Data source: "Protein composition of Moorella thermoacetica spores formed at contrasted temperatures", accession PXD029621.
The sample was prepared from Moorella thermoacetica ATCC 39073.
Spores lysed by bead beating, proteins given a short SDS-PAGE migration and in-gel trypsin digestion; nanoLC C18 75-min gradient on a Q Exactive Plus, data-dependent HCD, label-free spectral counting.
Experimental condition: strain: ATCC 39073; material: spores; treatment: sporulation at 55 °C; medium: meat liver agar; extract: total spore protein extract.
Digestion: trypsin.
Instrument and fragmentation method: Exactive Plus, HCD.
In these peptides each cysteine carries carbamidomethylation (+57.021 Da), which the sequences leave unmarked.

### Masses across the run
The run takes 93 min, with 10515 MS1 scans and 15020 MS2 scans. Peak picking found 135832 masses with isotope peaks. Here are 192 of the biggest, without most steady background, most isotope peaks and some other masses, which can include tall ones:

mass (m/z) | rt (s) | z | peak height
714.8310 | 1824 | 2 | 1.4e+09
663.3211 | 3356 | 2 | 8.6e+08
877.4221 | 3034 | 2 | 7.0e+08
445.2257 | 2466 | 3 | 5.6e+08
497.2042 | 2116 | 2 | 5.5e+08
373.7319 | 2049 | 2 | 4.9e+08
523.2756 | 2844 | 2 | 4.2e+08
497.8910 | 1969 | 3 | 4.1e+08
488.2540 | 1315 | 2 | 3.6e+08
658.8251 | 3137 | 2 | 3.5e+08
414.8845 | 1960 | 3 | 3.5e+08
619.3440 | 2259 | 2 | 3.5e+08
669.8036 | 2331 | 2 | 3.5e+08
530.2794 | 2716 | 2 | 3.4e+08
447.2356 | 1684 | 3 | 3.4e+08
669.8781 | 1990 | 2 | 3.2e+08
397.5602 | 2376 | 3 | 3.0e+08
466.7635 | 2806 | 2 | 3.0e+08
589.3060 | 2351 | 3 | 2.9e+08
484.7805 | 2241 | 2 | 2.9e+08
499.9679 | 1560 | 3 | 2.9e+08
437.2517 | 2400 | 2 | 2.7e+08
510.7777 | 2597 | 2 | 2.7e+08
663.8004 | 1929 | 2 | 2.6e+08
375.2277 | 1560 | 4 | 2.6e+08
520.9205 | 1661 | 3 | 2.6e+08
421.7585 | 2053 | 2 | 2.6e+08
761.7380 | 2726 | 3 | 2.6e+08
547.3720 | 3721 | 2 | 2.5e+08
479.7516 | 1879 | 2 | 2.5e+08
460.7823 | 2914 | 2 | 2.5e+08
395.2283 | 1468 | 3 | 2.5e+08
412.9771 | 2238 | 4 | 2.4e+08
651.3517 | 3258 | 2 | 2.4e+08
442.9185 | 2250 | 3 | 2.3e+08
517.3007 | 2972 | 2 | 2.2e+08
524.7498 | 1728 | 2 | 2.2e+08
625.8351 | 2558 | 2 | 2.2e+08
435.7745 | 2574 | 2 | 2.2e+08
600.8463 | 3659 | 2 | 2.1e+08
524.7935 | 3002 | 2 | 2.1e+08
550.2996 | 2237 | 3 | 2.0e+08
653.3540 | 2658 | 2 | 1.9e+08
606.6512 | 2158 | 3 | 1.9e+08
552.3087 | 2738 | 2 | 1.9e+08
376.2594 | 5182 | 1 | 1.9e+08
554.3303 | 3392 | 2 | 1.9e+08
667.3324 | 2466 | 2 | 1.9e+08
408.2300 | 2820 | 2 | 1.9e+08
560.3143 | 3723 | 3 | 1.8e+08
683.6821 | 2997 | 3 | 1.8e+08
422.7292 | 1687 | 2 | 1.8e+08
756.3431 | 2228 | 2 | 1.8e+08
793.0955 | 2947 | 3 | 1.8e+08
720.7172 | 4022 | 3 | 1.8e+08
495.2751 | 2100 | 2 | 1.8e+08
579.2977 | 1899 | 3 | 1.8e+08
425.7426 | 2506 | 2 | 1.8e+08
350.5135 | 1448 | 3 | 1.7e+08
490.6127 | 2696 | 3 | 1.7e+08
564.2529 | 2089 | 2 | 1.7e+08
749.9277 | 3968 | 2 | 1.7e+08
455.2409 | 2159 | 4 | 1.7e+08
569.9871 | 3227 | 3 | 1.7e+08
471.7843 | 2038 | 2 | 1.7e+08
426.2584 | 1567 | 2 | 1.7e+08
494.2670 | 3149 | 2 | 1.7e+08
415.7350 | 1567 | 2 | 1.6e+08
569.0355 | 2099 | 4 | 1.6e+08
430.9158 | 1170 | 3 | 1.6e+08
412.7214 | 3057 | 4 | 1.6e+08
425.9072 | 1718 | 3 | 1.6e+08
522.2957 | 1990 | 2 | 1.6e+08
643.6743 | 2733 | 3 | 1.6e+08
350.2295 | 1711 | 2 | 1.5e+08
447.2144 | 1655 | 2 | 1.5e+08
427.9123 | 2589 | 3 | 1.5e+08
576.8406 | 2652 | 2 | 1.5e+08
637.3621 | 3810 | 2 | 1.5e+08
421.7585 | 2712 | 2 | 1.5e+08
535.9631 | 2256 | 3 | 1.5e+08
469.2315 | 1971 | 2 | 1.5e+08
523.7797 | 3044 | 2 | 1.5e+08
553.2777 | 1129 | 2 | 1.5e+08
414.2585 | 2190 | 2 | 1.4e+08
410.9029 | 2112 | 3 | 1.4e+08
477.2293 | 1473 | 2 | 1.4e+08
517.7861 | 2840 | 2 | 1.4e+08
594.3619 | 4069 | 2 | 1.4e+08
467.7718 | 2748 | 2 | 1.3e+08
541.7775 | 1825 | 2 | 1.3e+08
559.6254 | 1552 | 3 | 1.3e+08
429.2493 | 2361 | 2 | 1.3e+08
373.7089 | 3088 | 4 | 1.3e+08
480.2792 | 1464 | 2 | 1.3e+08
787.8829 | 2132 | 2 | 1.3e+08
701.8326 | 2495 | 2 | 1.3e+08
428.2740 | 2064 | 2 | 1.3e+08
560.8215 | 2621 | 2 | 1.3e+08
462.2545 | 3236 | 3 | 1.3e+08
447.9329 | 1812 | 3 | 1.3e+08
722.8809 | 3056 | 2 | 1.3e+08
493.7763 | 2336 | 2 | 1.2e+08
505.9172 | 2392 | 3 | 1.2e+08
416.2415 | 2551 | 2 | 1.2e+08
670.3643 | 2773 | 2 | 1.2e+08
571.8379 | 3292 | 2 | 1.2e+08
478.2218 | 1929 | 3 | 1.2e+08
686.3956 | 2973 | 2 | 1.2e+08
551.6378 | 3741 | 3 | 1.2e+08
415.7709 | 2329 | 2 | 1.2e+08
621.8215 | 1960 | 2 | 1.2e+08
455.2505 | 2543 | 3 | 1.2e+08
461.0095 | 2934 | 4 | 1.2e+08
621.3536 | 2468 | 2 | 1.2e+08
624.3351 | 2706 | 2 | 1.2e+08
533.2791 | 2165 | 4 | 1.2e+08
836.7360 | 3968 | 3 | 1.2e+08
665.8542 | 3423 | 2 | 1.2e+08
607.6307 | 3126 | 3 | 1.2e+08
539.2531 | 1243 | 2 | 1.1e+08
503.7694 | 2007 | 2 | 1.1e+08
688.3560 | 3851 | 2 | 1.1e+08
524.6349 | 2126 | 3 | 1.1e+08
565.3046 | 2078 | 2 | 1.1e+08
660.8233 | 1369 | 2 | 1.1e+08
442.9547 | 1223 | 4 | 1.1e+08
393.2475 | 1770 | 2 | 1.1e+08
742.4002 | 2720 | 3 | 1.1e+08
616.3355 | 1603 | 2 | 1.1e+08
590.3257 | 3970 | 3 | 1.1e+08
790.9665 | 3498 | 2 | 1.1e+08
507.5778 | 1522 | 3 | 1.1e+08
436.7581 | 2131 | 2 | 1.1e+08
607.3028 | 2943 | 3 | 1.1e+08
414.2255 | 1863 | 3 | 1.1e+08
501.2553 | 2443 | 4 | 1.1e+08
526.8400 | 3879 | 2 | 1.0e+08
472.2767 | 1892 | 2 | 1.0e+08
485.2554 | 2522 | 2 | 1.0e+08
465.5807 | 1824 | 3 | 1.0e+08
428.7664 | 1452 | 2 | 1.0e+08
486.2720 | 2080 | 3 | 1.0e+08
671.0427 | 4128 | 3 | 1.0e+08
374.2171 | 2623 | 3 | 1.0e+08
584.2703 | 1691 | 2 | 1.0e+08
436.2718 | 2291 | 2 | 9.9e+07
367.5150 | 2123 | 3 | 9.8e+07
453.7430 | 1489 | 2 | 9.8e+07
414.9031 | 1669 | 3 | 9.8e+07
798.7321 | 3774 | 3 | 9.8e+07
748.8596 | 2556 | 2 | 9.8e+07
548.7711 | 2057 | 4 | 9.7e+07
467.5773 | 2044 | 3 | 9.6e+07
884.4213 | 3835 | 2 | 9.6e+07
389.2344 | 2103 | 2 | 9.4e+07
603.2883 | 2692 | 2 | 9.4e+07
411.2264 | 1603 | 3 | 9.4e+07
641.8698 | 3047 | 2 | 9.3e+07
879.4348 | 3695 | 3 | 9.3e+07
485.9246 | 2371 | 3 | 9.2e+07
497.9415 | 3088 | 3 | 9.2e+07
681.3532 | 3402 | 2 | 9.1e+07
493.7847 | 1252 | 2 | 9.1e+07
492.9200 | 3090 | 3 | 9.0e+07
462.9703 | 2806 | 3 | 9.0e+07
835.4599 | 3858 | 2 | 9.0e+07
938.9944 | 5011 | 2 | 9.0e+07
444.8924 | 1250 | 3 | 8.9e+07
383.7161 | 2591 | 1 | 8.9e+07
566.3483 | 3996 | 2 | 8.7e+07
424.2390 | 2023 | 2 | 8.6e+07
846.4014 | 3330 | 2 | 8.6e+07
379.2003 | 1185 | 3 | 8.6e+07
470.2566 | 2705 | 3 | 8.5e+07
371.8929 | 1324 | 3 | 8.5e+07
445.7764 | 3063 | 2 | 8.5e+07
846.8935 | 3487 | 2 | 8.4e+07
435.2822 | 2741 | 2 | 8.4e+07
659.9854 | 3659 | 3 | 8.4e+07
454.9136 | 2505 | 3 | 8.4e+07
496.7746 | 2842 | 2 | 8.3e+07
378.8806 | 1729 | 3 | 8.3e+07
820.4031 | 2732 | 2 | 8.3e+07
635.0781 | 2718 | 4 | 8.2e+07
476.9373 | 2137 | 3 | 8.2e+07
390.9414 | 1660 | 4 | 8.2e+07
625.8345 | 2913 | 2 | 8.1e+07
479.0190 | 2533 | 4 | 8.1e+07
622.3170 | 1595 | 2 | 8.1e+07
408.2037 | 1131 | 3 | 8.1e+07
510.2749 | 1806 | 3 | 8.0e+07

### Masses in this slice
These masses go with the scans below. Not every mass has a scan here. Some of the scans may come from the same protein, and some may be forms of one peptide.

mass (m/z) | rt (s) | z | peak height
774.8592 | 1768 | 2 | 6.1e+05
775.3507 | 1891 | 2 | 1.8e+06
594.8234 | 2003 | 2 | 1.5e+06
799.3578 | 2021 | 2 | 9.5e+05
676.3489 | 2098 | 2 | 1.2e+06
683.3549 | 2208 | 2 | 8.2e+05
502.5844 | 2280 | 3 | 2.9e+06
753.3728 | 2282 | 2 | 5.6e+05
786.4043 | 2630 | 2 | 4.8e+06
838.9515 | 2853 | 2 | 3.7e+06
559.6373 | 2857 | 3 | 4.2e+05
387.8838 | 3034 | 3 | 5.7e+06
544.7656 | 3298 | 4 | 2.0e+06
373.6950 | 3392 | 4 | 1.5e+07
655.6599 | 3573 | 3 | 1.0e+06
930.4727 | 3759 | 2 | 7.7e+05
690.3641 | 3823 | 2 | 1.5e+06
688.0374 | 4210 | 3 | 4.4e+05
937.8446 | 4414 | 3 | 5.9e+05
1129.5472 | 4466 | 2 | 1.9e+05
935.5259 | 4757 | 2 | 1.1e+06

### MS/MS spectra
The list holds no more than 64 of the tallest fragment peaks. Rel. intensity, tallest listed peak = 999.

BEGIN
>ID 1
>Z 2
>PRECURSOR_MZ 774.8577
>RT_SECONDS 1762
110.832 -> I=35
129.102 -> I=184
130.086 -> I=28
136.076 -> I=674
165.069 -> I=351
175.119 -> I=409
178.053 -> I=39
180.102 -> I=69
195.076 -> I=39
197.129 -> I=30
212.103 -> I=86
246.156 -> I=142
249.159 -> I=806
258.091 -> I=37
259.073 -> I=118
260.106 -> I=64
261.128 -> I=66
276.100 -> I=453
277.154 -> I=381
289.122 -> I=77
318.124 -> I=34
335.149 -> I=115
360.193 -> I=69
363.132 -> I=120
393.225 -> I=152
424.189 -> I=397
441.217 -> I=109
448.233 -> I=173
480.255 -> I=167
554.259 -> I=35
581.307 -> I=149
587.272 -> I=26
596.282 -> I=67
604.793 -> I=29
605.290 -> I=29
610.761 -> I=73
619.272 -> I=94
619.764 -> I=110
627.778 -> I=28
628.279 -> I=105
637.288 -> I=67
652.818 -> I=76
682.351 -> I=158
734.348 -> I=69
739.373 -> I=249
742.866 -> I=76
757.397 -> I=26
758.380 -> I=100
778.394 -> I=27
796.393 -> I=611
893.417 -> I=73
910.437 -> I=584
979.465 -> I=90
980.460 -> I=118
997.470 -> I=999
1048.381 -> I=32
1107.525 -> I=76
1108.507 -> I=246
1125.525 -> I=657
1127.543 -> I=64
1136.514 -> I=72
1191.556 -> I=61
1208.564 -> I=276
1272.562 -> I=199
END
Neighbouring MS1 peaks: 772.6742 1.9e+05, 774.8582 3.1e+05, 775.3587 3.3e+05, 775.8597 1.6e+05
What it could be:
1. YIM[Oxidation]QSNGGTTSFAR: 99%
Source protein: 5-oxoprolinase (ATP-hydrolyzing) (Moth_1967, Q2RH24)
Fragment ions:
y1+ 175.119
y2+ 246.156
y3+ 393.225
y4+ 480.255
y5+ 581.307
y6+ 682.351
y7+ 739.373
y8+ 796.393
y9+ 910.437
y10+ 997.470
y11+ 1125.525
y12+ 1272.562
b2+ 277.154
b3+ 424.189
y9-NH3+ 893.417
y10-H2O+ 979.465
y11-H2O+ 1107.525
y11-NH3+ 1108.507
y11-H2O++ 554.259
y12-CH4SO+ 1208.564
y12-H2O++ 627.778
b3-CH4SO+ 360.193
a2+ 249.159
IM[Oxidation] internal 261.128
M[Oxidation]Q internal 276.100
M[Oxidation]QS internal 363.132
imm Y 136.076

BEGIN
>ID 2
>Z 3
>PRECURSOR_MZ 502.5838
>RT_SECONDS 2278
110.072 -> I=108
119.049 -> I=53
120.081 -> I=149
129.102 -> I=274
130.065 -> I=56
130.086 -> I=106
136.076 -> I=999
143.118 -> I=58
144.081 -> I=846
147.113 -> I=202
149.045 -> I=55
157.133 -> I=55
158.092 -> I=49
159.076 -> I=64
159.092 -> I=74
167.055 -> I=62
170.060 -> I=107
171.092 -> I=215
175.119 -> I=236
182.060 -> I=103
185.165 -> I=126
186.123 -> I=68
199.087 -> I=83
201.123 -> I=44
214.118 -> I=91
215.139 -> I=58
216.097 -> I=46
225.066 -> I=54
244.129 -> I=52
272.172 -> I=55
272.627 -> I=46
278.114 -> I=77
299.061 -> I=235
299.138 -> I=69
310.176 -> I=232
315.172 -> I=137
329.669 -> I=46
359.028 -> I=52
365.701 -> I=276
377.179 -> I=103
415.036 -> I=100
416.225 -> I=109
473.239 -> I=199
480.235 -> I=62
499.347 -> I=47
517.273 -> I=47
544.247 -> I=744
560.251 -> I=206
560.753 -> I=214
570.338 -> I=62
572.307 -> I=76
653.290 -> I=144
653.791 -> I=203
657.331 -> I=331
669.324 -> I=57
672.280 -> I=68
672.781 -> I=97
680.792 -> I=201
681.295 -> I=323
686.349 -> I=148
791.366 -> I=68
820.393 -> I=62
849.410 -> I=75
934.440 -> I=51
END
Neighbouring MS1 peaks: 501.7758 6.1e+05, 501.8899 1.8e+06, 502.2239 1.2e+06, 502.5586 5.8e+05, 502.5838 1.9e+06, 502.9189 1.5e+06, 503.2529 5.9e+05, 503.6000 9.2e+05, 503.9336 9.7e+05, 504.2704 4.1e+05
What it could be:
1. SNRADIYNVYYK: 99%
Source protein: 5-oxoprolinase (ATP-hydrolyzing) (Moth_1967, Q2RH24)
Fragment ions:
y1+ 147.113
y2+ 310.176
y3+ 473.239
y4+ 572.307
y5+ 686.349
y6+ 849.410
b5+ 544.247
b5++ 272.627
b6+ 657.331
b7+ 820.393
b8+ 934.440
y1-H2O+ 129.102
y1-NH3+ 130.086
y5-NH3+ 669.324
YNV internal 377.179
imm Y 136.076

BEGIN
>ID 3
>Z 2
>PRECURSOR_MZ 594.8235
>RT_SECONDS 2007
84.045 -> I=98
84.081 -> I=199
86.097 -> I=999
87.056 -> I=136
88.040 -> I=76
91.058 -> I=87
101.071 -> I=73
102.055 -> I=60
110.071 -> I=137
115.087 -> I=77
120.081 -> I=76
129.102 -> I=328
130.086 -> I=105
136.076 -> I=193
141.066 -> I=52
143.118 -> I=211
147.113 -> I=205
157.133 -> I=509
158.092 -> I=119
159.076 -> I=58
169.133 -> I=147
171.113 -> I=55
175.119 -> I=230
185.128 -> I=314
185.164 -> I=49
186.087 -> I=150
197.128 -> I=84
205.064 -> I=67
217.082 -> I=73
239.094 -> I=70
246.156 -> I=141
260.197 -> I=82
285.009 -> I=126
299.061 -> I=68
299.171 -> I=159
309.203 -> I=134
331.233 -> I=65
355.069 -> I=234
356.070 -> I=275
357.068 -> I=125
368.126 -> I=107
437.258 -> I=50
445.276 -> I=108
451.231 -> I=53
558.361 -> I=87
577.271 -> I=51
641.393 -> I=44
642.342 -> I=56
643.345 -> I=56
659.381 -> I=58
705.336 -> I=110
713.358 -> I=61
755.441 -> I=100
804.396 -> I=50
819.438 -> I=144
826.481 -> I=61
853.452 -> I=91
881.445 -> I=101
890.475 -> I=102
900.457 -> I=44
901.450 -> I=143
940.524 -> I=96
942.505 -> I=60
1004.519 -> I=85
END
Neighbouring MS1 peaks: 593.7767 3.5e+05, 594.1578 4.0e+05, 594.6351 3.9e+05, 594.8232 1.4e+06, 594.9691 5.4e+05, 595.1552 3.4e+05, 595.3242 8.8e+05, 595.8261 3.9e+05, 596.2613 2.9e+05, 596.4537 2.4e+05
What it could be:
1. LANANM[Oxidation]INALK: 99%
Source protein: 5-oxoprolinase (ATP-hydrolyzing) (Moth_1967, Q2RH24)
Fragment ions:
y1+ 147.113
y2+ 260.197
y3+ 331.233
y4+ 445.276
y5+ 558.361
y7+ 819.438
y8+ 890.475
y9+ 1004.519
b2+ 185.128
b3+ 299.171
y1-H2O+ 129.102
y1-NH3+ 130.086
y6-CH4SO+ 641.393
y7-CH4SO+ 755.441
y8-CH4SO+ 826.481
y9-CH4SO+ 940.524
a2+ 157.133
imm K-NH3 84.081
imm L/I 86.097
imm N 87.056

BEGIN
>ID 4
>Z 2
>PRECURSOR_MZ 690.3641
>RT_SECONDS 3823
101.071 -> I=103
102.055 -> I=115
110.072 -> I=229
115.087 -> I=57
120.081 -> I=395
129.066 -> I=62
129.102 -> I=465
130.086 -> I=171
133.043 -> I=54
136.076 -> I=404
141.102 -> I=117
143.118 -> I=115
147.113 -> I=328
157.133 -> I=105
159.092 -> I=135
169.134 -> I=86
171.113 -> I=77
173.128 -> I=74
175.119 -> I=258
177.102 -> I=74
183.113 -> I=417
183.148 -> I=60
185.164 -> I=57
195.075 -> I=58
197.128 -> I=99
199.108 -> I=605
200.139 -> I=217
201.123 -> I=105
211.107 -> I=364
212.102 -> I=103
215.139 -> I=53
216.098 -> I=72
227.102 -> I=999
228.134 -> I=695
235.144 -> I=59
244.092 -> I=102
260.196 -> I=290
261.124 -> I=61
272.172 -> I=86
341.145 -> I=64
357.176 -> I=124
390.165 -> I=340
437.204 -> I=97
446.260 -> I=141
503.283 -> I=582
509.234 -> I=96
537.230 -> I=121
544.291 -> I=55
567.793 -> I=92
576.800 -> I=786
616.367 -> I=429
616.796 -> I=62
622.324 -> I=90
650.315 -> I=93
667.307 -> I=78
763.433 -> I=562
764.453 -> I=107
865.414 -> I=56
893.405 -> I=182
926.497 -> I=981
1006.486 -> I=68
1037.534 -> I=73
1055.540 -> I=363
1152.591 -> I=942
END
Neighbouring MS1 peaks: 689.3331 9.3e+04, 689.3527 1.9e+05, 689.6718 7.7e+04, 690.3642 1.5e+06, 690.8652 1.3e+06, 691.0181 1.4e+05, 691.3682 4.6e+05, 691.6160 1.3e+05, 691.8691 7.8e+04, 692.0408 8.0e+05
What it could be:
1. INPEYFLGGEIK: 99%
Source protein: 5-oxoprolinase (ATP-hydrolyzing) (Moth_1967, Q2RH24)
Fragment ions:
y1+ 147.113
y2+ 260.196
y4+ 446.260
y5+ 503.283
y6+ 616.367
y7+ 763.433
y8+ 926.497
y9+ 1055.540
y10+ 1152.591
y10++ 576.800
b2+ 228.134
y1-H2O+ 129.102
y1-NH3+ 130.086
y9-H2O+ 1037.534
y10-H2O++ 567.793
b2-NH3+ 211.107
b4-NH3+ 437.204
a2+ 200.139
LG-CO internal 143.118
LG internal 171.113
PE-CO internal 199.108
NP internal 212.102
PE internal 227.102
GGE internal 244.092
NPE internal 341.145
LGGE internal 357.176
PEY internal 390.165
PEYF internal 537.230
PEYFL internal 650.315
imm E 102.055
imm F 120.081
imm Y 136.076

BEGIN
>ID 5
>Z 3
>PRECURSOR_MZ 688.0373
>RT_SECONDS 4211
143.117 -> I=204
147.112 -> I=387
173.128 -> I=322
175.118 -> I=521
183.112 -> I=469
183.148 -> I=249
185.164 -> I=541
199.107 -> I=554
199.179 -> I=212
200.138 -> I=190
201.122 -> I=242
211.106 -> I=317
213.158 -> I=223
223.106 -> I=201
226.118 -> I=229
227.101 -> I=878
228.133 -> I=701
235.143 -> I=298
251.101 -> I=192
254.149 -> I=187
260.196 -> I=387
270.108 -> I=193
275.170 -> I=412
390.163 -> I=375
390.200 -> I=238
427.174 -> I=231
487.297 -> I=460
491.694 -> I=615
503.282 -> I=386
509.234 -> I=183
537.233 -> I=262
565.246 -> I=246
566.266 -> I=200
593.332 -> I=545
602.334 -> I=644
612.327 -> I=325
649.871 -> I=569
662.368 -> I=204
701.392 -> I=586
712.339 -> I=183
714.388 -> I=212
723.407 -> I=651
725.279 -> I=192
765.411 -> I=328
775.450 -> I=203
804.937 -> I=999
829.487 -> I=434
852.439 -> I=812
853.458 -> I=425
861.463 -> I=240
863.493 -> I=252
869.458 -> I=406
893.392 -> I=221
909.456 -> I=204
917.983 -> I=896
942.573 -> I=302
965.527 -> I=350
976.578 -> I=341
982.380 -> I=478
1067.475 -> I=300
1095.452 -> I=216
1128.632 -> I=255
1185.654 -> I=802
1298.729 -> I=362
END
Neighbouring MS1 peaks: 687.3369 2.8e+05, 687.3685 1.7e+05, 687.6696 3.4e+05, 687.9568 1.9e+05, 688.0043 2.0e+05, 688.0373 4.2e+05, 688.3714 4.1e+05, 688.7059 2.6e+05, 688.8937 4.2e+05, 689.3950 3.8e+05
Relative to scan 4, this peptide measures about 682.38 Da heavier. Shared peaks include that scan's b2+. Shifted by that mass: scan 4's y1+ to 829.487 (y8+ here), y2+ to 942.573 (y9+ here), y4+ to 1128.632 (y11+ here), y5+ to 1185.654 (y12+ here), y6+ to 1298.729 (y13+ here).
What it could be:
1. INPEYFLGGEIKVDLAGAR: 99%
Source protein: 5-oxoprolinase (ATP-hydrolyzing) (Moth_1967, Q2RH24)
Fragment ions:
y1+ 175.118
y5+ 487.297
y7+ 701.392
y8+ 829.487
y9+ 942.573
y11+ 1128.632
y12+ 1185.654
y12++ 593.332
y13+ 1298.729
y13++ 649.871
y14++ 723.407
y15++ 804.937
y16++ 869.458
y17++ 917.983
y17+++ 612.327
b2+ 228.133
b2-NH3+ 211.106
a2+ 200.138
PEY internal 390.163
PEYF internal 537.233
Probably co-isolated: CPAHVCQELLSYVIDAGK, charge 3, m/z 687.34; its peaks: y1+ 147.112, y3+ 275.170, y4+ 390.200, y5+ 503.282, b6+ 725.279, y7+ 765.411, y8+ 852.439, y9+ 965.527, b8+ 982.380

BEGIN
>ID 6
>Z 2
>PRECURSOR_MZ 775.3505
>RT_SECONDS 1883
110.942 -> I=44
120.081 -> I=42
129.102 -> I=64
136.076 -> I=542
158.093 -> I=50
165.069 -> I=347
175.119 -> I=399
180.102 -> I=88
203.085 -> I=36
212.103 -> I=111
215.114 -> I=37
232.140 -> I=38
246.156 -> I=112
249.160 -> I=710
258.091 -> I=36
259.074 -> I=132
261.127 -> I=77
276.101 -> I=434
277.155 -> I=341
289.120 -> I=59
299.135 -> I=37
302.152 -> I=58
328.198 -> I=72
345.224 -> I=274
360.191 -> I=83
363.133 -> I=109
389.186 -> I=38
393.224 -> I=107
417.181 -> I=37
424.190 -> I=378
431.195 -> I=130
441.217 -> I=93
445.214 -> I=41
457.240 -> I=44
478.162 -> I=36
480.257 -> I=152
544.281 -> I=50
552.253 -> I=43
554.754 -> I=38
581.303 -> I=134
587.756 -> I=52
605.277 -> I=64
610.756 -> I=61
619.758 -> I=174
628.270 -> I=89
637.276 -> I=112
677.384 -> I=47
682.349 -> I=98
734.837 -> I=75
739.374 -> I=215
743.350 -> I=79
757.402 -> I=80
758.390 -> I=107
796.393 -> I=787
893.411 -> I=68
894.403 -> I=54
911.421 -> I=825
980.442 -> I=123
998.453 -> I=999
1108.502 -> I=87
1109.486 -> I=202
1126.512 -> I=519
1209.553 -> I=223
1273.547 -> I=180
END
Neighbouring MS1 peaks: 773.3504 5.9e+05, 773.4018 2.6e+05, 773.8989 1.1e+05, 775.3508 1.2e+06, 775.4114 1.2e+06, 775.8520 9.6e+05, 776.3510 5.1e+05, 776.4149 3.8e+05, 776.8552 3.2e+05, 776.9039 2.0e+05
Relative to scan 1, this peptide measures about 0.99 Da heavier. Recurring here: that scan's y1+, y2+, y3+, y4+, y5+, y6+, y7+ and y8+. Shifted by that mass: that scan's y9+ to 911.421, y10+ to 998.453, y11+ to 1126.512, y12+ to 1273.547.
What it could be:
1. YIM[Oxidation]QSN[Deamidated]GGTTSFAR: 99%
Source protein: 5-oxoprolinase (ATP-hydrolyzing) (Moth_1967, Q2RH24)
Fragment ions:
y1+ 175.119
y2+ 246.156
y3+ 393.224
y4+ 480.257
y5+ 581.303
y6+ 682.349
y7+ 739.374
y8+ 796.393
y9+ 911.421
y10+ 998.453
y11+ 1126.512
y12+ 1273.547
y12++ 637.276
b2+ 277.155
b3+ 424.190
b4+ 552.253
y1-NH3+ 158.093
y9-H2O+ 893.411
y9-NH3+ 894.403
y10-H2O+ 980.442
y11-H2O+ 1108.502
y11-NH3+ 1109.486
y11-H2O++ 554.754
y12-CH4SO+ 1209.553
y12-CH4SO++ 605.277
y12-H2O++ 628.270
b3-CH4SO+ 360.191
a2+ 249.160
precursor-CH4SO++ 743.350
IM[Oxidation] internal 261.127
M[Oxidation]Q internal 276.101
M[Oxidation]QS internal 363.133
IM[Oxidation]Q internal 389.186
M[Oxidation]QSN[Deamidated] internal 478.162
imm F 120.081
imm Y 136.076

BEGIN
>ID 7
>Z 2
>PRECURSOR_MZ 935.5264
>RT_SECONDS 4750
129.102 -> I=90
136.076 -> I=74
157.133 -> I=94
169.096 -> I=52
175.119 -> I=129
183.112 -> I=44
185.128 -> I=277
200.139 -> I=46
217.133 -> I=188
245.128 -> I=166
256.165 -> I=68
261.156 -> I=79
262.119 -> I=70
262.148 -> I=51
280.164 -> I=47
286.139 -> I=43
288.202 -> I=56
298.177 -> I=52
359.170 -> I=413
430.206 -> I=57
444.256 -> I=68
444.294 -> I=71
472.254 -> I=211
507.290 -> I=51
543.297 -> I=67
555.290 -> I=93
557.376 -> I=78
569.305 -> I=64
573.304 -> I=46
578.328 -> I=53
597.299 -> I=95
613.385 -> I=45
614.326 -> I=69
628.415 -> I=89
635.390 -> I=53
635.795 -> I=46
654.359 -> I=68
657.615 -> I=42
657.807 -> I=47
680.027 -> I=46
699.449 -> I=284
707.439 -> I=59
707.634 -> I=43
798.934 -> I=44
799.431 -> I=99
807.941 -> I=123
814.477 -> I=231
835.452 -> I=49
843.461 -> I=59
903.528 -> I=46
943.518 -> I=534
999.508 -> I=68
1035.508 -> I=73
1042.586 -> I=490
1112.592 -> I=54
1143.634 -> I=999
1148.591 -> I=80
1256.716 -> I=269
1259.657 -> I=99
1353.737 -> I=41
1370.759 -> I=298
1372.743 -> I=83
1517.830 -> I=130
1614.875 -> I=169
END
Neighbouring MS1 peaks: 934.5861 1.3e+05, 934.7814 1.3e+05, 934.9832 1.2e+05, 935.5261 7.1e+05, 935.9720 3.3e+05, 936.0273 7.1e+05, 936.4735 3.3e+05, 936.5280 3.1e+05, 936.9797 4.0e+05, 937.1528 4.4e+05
What it could be:
1. IAAPFNLTVEDAALGVIR: 99%
Source protein: 5-oxoprolinase (ATP-hydrolyzing) (Moth_1967, Q2RH24)
Fragment ions:
y1+ 175.119
y2+ 288.202
y4+ 444.294
y5+ 557.376
y6+ 628.415
y7+ 699.449
y8+ 814.477
y9+ 943.518
y10+ 1042.586
y11+ 1143.634
y12+ 1256.716
y13+ 1370.759
y14+ 1517.830
y15+ 1614.875
y15++ 807.941
y16++ 843.461
b2+ 185.128
b3+ 256.165
b6+ 614.326
y13-NH3+ 1353.737
y15-H2O++ 798.934
y15-NH3++ 799.431
b6-NH3+ 597.299
a2+ 157.133
AP internal 169.096
PF-CO internal 217.133
PF internal 245.128
FN internal 262.119
PFN internal 359.170
APFN internal 430.206
PFNL internal 472.254
PFNLT internal 573.304

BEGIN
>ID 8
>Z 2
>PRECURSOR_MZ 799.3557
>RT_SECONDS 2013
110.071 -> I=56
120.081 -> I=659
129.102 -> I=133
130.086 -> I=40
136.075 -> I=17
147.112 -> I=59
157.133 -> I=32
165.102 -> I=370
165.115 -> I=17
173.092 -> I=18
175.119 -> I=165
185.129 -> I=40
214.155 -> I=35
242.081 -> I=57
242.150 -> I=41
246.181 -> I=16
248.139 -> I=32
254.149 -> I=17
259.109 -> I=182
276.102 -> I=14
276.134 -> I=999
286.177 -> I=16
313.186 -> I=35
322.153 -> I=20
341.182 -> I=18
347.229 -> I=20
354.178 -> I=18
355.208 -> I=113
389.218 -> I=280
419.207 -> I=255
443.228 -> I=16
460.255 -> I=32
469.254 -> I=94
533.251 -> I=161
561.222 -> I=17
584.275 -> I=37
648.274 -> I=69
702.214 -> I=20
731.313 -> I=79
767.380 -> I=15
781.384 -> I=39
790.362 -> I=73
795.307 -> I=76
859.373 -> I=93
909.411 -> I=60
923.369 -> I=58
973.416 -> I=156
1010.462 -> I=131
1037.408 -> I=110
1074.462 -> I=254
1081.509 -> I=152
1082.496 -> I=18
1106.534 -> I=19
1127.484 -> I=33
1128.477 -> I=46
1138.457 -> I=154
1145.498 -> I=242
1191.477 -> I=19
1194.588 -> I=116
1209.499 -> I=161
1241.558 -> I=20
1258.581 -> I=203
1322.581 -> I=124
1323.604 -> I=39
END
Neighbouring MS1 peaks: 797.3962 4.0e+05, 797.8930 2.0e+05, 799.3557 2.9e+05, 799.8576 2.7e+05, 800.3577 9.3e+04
What it could be:
1. FQLATNQM[Oxidation]DNPM[Oxidation]R: 99%
Source protein: Large ribosomal subunit protein uL29 (rpmC, Q2RFQ5)
Fragment ions:
y1+ 175.119
y2+ 322.153
y3+ 419.207
y4+ 533.251
y5+ 648.274
y6+ 795.307
y7+ 923.369
y8+ 1037.408
y9+ 1138.457
y10+ 1209.499
y11+ 1322.581
b2+ 276.134
b3+ 389.218
b4+ 460.255
y3-CH4SO+ 355.208
y4-CH4SO+ 469.254
y5-CH4SO+ 584.275
y6-CH4SO+ 731.313
y7-CH4SO+ 859.373
y8-CH4SO+ 973.416
y9-CH4SO+ 1074.462
y9-NH3++ 561.222
y10-CH4SO+ 1145.498
y10-H2O+ 1191.477
y11-CH4SO+ 1258.581
b2-NH3+ 259.109
b4-NH3+ 443.228
a2+ 248.139
LA-CO internal 157.133
AT internal 173.092
LA internal 185.129
QL-CO internal 214.155
QL internal 242.150
QM[Oxidation] internal 276.102
LAT internal 286.177
QLA internal 313.186
imm F 120.081

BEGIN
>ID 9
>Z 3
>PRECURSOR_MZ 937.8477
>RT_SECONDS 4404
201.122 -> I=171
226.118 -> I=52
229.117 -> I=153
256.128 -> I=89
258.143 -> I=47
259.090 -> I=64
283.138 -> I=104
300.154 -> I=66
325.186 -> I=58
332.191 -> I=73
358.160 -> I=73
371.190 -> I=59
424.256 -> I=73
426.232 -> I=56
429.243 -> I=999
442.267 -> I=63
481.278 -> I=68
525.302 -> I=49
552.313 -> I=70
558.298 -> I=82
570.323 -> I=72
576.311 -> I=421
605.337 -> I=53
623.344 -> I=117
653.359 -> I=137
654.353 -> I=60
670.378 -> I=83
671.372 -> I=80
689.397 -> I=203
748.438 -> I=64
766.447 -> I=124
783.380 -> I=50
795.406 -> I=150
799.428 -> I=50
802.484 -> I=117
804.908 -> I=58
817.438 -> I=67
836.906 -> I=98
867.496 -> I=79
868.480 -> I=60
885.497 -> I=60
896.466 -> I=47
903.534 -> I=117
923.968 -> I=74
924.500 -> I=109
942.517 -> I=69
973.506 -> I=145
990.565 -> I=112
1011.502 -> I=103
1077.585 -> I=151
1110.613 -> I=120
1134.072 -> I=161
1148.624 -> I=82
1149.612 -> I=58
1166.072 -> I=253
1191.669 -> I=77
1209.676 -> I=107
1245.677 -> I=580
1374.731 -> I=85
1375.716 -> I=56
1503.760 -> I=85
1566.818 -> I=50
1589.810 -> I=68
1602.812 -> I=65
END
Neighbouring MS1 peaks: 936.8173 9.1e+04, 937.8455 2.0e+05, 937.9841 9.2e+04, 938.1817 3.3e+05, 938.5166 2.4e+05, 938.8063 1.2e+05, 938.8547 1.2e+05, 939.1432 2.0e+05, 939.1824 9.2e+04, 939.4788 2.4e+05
What it could be:
1. SLLGAGATITGPAVVEEPASSTLLFPGQK: 90%
Source protein: 5-oxoprolinase (ATP-hydrolyzing) (Moth_1967, Q2RH24)
Fragment ions:
y3+ 332.191
y4+ 429.243
y5+ 576.311
y6+ 689.397
y7+ 802.484
y8+ 903.534
y9+ 990.565
y10+ 1077.585
y11+ 1148.624
y12+ 1245.677
y12++ 623.344
y13+ 1374.731
y14+ 1503.760
y15+ 1602.812
b2+ 201.122
b5+ 442.267
b7+ 570.323
b8+ 671.372
b10+ 885.497
b11+ 942.517
b13+ 1110.613
b14+ 1209.676
b17+ 1566.818
y2-NH3+ 258.143
b5-H2O+ 424.256
b6-H2O+ 481.278
b7-H2O+ 552.313
b8-H2O+ 653.359
b9-H2O+ 766.447
b10-H2O+ 867.496
b11-H2O+ 924.500
b14-H2O+ 1191.669
GPA internal 226.118
VE internal 229.117
TGP internal 256.128
EE internal 259.090
PGQ internal 283.138
GPAV internal 325.186
VEE internal 358.160

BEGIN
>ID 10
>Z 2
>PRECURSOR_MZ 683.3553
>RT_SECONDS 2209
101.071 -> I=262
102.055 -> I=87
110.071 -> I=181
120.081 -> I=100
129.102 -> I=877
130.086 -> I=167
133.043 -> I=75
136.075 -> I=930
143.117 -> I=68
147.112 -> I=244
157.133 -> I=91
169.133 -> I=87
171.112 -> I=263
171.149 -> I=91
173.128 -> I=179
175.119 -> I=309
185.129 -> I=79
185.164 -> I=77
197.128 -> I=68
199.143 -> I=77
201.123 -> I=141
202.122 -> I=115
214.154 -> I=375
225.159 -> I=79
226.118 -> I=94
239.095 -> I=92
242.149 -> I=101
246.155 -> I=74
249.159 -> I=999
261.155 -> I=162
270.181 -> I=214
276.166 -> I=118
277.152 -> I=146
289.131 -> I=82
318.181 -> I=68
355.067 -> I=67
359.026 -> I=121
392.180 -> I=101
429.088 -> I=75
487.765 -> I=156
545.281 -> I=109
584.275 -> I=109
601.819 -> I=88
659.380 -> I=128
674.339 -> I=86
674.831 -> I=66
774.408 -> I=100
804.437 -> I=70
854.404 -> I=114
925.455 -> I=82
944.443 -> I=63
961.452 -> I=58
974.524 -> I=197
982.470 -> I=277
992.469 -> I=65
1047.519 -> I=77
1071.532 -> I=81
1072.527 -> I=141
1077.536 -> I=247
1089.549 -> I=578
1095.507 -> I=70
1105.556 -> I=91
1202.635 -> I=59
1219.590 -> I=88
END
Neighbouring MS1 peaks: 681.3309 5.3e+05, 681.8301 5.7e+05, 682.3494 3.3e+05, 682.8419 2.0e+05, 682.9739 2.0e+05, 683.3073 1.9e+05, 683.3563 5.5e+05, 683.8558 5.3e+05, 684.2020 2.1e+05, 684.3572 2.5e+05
What it could be:
1. YIDSLDRELNK: 99%
Source protein: 5-oxoprolinase (ATP-hydrolyzing) (Moth_1967, Q2RH24)
Fragment ions:
y1+ 147.112
y2+ 261.155
y5+ 659.380
y6+ 774.408
y8+ 974.524
y8++ 487.765
y9+ 1089.549
y9++ 545.281
y10+ 1202.635
y10++ 601.819
b2+ 277.152
b3+ 392.180
b8+ 992.469
b9+ 1105.556
b10+ 1219.590
y1-H2O+ 129.102
y1-NH3+ 130.086
y9-H2O+ 1071.532
y9-NH3+ 1072.527
a2+ 249.159
SL-CO internal 173.128
SL internal 201.123
imm E 102.055
imm Y 136.075

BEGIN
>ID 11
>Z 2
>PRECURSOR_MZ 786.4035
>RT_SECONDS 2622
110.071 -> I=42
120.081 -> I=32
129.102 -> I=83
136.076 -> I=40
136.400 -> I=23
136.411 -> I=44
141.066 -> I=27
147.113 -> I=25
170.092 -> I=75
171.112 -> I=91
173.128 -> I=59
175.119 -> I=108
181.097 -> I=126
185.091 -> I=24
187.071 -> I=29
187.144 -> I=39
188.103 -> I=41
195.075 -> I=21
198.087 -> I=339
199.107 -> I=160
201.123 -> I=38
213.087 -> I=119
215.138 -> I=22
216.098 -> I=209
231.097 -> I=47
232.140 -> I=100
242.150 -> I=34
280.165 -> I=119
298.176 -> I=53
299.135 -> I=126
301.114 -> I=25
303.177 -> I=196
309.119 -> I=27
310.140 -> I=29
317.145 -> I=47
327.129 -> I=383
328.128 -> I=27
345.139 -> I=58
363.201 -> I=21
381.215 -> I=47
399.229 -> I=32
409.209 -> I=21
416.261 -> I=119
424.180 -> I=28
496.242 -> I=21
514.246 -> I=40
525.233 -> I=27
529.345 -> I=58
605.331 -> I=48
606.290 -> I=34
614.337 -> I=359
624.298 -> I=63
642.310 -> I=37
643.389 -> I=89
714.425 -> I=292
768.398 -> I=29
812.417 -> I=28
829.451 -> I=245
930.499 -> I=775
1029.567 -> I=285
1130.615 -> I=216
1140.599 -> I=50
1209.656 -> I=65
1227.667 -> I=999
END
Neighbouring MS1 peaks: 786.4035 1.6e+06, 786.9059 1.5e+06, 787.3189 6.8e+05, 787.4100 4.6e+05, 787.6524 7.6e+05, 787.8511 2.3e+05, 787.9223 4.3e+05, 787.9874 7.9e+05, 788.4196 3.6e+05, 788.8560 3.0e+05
What it could be:
1. GGTEPTVTDANLIAGR: 99%
Source protein: 5-oxoprolinase (ATP-hydrolyzing) (Moth_1967, Q2RH24)
Fragment ions:
y1+ 175.119
y2+ 232.140
y3+ 303.177
y4+ 416.261
y5+ 529.345
y6+ 643.389
y7+ 714.425
y8+ 829.451
y9+ 930.499
y10+ 1029.567
y11+ 1130.615
y12+ 1227.667
y12++ 614.337
b3+ 216.098
b4+ 345.139
b7+ 642.310
y8-NH3+ 812.417
y12-H2O+ 1209.656
y12-H2O++ 605.331
b3-H2O+ 198.087
b4-H2O+ 327.129
b5-H2O+ 424.180
b6-H2O+ 525.233
b7-H2O+ 624.298
a3+ 188.103
a4+ 317.145
PT-CO internal 171.112
TV-CO internal 173.128
PT-H2O internal 181.097
DA internal 187.071
PT internal 199.107
TV internal 201.123
TE-H2O internal 213.087
TE internal 231.097
IAG internal 242.150
PTV-H2O internal 280.165
PTV internal 298.176
DAN internal 301.114
PTVTD internal 514.246

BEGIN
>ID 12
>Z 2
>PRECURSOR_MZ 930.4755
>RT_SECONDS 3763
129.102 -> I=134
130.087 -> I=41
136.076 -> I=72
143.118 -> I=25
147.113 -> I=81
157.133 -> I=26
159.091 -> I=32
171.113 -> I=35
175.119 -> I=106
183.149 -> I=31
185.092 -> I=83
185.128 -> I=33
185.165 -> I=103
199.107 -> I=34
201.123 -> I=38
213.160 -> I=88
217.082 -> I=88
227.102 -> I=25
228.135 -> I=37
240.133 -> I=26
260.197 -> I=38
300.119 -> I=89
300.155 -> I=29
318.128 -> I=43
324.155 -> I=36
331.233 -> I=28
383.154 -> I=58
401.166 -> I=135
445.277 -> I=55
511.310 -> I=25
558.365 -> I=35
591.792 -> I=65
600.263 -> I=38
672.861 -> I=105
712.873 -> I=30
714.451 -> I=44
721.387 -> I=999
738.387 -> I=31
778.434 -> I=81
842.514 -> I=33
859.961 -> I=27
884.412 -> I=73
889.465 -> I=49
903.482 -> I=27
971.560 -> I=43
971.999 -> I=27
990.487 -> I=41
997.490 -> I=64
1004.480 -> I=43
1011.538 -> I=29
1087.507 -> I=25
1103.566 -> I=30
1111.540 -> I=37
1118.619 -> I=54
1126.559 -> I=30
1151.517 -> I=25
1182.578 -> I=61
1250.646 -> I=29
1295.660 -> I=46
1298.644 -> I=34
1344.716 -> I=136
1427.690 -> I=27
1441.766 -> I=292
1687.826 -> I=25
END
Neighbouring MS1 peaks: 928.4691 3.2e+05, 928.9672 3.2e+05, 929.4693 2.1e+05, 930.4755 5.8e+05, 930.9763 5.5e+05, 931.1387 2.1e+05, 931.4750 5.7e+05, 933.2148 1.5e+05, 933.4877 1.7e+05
What it could be:
1. TDTTPPEFEQGVINAIK: 99%
Source protein: 5-oxoprolinase (ATP-hydrolyzing) (Moth_1967, Q2RH24)
Fragment ions:
y1+ 147.113
y2+ 260.197
y3+ 331.233
y4+ 445.277
y5+ 558.365
y7+ 714.451
y8+ 842.514
y9+ 971.560
y10+ 1118.619
y12+ 1344.716
y12++ 672.861
y13+ 1441.766
y13++ 721.387
b2+ 217.082
b3+ 318.128
y1-H2O+ 129.102
y1-NH3+ 130.087
y13-NH3++ 712.873
b3-H2O+ 300.119
b4-H2O+ 401.166
AI-CO internal 157.133
TP-CO internal 171.113
AI internal 185.128
VI-CO internal 185.165
TP internal 199.107
VI internal 213.160
PE internal 227.102
IN internal 228.135
TTP internal 300.155
PPE internal 324.155
PPEFE internal 600.263

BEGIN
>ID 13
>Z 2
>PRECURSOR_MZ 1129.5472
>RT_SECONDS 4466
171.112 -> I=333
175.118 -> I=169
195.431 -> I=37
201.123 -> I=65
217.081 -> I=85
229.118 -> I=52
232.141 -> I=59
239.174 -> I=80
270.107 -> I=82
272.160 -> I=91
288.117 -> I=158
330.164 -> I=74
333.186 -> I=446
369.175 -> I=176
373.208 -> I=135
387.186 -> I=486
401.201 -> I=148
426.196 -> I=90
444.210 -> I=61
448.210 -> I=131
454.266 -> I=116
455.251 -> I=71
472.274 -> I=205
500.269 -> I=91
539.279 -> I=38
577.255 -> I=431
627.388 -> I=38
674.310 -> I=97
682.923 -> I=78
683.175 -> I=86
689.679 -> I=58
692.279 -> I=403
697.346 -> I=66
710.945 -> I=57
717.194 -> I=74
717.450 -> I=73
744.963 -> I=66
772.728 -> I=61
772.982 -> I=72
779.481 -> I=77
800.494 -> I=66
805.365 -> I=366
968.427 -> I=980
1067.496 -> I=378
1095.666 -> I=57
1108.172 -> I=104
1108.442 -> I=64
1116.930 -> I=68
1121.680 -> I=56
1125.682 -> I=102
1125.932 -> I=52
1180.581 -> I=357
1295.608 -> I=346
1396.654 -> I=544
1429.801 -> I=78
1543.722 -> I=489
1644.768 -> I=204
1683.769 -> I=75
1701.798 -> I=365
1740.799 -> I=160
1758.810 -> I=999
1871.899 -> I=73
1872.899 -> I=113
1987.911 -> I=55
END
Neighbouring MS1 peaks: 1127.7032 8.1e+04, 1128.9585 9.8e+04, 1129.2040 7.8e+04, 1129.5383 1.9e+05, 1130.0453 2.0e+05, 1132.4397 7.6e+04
What it could be:
1. VATDIGGTFTDLVYLDEDTGR: 99%
Source protein: 5-oxoprolinase (ATP-hydrolyzing) (Moth_1967, Q2RH24)
Fragment ions:
y1+ 175.118
y2+ 232.141
y3+ 333.186
y4+ 448.210
y5+ 577.255
y6+ 692.279
y7+ 805.365
y8+ 968.427
y9+ 1067.496
y10+ 1180.581
y11+ 1295.608
y12+ 1396.654
y13+ 1543.722
y14+ 1644.768
y15+ 1701.798
y16+ 1758.810
y17+ 1871.899
b2+ 171.112
b3+ 272.160
b4+ 387.186
b5+ 500.269
y15-H2O+ 1683.769
y16-H2O+ 1740.799
b4-H2O+ 369.175
b6-H2O+ 539.279
b8-H2O+ 697.346
a5+ 472.274
DI-CO internal 201.123
TD internal 217.081
DI internal 229.118
ATD-H2O internal 270.107
ATD internal 288.117
TDI internal 330.164
ATDI internal 401.201
y17+ iso1 1872.899

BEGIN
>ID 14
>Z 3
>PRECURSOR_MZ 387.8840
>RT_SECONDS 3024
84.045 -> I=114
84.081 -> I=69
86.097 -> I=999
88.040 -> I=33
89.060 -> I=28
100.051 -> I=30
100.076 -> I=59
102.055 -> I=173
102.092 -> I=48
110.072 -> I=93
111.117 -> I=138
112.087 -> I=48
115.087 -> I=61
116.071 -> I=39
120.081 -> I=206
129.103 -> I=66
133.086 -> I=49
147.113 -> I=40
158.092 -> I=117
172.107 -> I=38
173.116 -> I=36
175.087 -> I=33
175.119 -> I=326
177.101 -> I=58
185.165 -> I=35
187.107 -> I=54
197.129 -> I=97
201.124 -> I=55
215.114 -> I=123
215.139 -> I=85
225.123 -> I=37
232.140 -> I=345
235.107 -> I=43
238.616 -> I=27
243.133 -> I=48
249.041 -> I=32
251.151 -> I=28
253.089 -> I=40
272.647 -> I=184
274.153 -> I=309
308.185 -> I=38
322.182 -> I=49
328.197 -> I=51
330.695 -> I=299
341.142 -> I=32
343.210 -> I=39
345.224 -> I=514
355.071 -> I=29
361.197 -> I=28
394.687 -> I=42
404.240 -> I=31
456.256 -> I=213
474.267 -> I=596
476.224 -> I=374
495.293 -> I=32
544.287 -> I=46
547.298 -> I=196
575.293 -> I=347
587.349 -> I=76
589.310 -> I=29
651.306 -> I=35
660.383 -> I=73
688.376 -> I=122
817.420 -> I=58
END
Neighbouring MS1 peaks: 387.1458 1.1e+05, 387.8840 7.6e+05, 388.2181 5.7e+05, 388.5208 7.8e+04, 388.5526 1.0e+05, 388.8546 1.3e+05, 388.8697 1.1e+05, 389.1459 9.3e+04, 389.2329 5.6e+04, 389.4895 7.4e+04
What it could be:
1. GFRDVLELGR: 99%
Source protein: 5-oxoprolinase (ATP-hydrolyzing) (Moth_1967, Q2RH24)
Fragment ions:
y1+ 175.119
y2+ 232.140
y3+ 345.224
y3++ 173.116
y4+ 474.267
y5+ 587.349
b3+ 361.197
b4+ 476.224
b4++ 238.616
b5+ 575.293
b6+ 688.376
b7+ 817.420
y1-NH3+ 158.092
y2-NH3+ 215.114
y3-NH3+ 328.197
y4-H2O+ 456.256
a2+ 177.101
a5+ 547.298
a6+ 660.383
LE-CO internal 215.139
LE-H2O internal 225.123
LE internal 243.133
imm E-H2O 84.045
imm L/I 86.097
imm D 88.040
imm E 102.055
imm R-NH3 112.087
imm F 120.081

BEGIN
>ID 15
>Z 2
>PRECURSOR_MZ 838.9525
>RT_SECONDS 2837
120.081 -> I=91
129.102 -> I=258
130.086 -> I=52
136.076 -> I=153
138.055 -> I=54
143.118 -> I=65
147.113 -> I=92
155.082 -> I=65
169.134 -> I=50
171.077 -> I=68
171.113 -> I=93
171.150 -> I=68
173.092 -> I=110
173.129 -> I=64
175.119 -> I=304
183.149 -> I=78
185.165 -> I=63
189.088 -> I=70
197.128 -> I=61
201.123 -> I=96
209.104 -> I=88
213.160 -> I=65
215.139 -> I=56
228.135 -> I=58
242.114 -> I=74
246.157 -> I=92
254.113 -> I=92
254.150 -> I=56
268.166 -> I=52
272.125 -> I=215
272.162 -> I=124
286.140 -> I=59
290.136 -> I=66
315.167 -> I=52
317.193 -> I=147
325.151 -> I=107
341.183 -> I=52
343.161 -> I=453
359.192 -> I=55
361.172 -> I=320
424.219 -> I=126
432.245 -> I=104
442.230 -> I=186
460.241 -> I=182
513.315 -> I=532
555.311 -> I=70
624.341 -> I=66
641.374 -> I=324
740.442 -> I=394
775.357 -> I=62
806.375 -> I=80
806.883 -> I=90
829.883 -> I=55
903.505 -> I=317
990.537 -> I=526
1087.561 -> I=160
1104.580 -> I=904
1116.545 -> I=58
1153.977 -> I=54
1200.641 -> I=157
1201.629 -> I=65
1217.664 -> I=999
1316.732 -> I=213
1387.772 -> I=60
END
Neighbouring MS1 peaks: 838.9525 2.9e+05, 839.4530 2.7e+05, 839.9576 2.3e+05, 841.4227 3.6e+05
What it could be:
1. TSTAVLNSYVQPVAAR: 99%
Source protein: 5-oxoprolinase (ATP-hydrolyzing) (Moth_1967, Q2RH24)
Fragment ions:
y1+ 175.119
y2+ 246.157
y3+ 317.193
y5+ 513.315
y6+ 641.374
y7+ 740.442
y8+ 903.505
y9+ 990.537
y10+ 1104.580
y11+ 1217.664
y12+ 1316.732
y13+ 1387.772
b2+ 189.088
b3+ 290.136
b4+ 361.172
b5+ 460.241
y6-NH3+ 624.341
y10-NH3+ 1087.561
y11-NH3+ 1200.641
b2-H2O+ 171.077
b3-H2O+ 272.125
b4-H2O+ 343.161
b5-H2O+ 442.230
b6-H2O+ 555.311
a5+ 432.245
AV-CO internal 143.118
TA-H2O internal 155.082
PV-CO internal 169.134
AV internal 171.113
TA internal 173.092
VL-CO internal 185.165
PV internal 197.128
VL internal 213.160
LN internal 228.135
TAV-H2O internal 254.150
PVA internal 268.166
TAV internal 272.162
LNS internal 315.167
STAV internal 359.192
imm Y 136.076

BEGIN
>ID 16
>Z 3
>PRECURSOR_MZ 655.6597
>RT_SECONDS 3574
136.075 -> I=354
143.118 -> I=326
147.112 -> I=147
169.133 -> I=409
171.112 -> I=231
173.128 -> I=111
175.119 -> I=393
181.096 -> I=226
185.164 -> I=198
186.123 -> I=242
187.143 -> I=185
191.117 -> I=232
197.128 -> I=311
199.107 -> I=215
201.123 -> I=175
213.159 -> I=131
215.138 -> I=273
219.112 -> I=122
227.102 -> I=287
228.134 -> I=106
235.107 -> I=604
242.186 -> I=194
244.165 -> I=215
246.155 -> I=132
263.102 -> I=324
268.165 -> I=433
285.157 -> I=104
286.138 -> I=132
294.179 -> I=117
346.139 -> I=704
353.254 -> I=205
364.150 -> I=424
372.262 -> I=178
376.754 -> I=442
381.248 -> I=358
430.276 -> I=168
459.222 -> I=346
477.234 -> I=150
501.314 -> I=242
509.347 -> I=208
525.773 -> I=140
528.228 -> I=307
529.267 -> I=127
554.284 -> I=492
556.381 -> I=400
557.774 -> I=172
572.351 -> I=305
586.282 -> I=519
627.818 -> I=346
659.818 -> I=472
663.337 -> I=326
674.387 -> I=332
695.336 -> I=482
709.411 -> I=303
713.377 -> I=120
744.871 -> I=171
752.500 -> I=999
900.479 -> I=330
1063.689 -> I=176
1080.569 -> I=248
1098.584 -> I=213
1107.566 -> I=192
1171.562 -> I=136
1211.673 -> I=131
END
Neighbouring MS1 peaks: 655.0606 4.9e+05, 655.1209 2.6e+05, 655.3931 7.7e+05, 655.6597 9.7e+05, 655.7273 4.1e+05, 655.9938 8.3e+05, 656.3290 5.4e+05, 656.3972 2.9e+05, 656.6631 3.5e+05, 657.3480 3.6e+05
What it could be:
1. DFTLVAFGGGGSM[Oxidation]HAAALAR: 99%
Source protein: 5-oxoprolinase (ATP-hydrolyzing) (Moth_1967, Q2RH24)
Fragment ions:
y1+ 175.119
y2+ 246.155
y4+ 430.276
y5+ 501.314
y6+ 572.351
y7+ 709.411
y11++ 529.267
y12++ 557.774
y13+ 1171.562
y13++ 586.282
y14++ 659.818
y15++ 695.336
y16++ 744.871
b2+ 263.102
b3+ 364.150
b4+ 477.234
y12-CH4SO++ 525.773
y13-CH4SO+ 1107.566
y13-CH4SO++ 554.284
y14-CH4SO++ 627.818
y15-CH4SO++ 663.337
b3-H2O+ 346.139
b4-H2O+ 459.222
a2+ 235.107
Probably co-isolated: LKGIDFPEPTLPVAIKPK, charge 3, m/z 655.06; its peaks: y1+ 147.112, b2+ 242.186, y2+ 244.165, y3+ 372.262, y5+ 556.381, b6+ 674.387, y7+ 752.500, b8+ 900.479, y10+ 1063.689, b10+ 1098.584, b11+ 1211.673

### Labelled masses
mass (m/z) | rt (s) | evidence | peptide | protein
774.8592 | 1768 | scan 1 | YIM[Oxidation]QSNGGTTSFAR | 5-oxoprolinase (ATP-hydrolyzing) (Q2RH24)
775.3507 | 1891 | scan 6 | YIM[Oxidation]QSN[Deamidated]GGTTSFAR | 5-oxoprolinase (ATP-hydrolyzing) (Q2RH24)
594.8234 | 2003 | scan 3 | LANANM[Oxidation]INALK | 5-oxoprolinase (ATP-hydrolyzing) (Q2RH24)
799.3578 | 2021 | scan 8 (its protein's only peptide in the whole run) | FQLATNQM[Oxidation]DNPM[Oxidation]R | rpmC (rests on one peptide)
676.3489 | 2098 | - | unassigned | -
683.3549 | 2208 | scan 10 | YIDSLDRELNK | 5-oxoprolinase (ATP-hydrolyzing) (Q2RH24)
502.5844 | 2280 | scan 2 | SNRADIYNVYYK | 5-oxoprolinase (ATP-hydrolyzing) (Q2RH24)
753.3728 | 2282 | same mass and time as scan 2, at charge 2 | SNRADIYNVYYK | 5-oxoprolinase (ATP-hydrolyzing) (Q2RH24)
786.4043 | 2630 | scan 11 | GGTEPTVTDANLIAGR | 5-oxoprolinase (ATP-hydrolyzing) (Q2RH24)
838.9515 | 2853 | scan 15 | TSTAVLNSYVQPVAAR | 5-oxoprolinase (ATP-hydrolyzing) (Q2RH24)
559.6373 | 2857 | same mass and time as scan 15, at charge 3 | TSTAVLNSYVQPVAAR | 5-oxoprolinase (ATP-hydrolyzing) (Q2RH24)
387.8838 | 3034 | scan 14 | GFRDVLELGR | 5-oxoprolinase (ATP-hydrolyzing) (Q2RH24)
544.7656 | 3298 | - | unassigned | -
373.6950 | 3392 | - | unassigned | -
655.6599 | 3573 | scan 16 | DFTLVAFGGGGSM[Oxidation]HAAALAR | 5-oxoprolinase (ATP-hydrolyzing) (Q2RH24)
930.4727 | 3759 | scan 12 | TDTTPPEFEQGVINAIK | 5-oxoprolinase (ATP-hydrolyzing) (Q2RH24)
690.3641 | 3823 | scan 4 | INPEYFLGGEIK | 5-oxoprolinase (ATP-hydrolyzing) (Q2RH24)
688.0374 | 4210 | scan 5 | INPEYFLGGEIKVDLAGAR | 5-oxoprolinase (ATP-hydrolyzing) (Q2RH24)
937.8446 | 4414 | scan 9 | SLLGAGATITGPAVVEEPASSTLLFPGQK | 5-oxoprolinase (ATP-hydrolyzing) (Q2RH24)
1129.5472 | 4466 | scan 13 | VATDIGGTFTDLVYLDEDTGR | 5-oxoprolinase (ATP-hydrolyzing) (Q2RH24)
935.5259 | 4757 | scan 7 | IAAPFNLTVEDAALGVIR | 5-oxoprolinase (ATP-hydrolyzing) (Q2RH24)

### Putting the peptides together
- Scans 1, 2, 3, 4, 5, 6, 7, 9, 10, 11, 12, 13, 14, 15 and 16: 14 peptides of 5-oxoprolinase (ATP-hydrolyzing) (Moth_1967, Q2RH24). These scans cover residues 3-23, 29-45, 83-104, 198-224, 232-245, 361-395, 401-429, 441-460 and 640-668 of its 683 residues.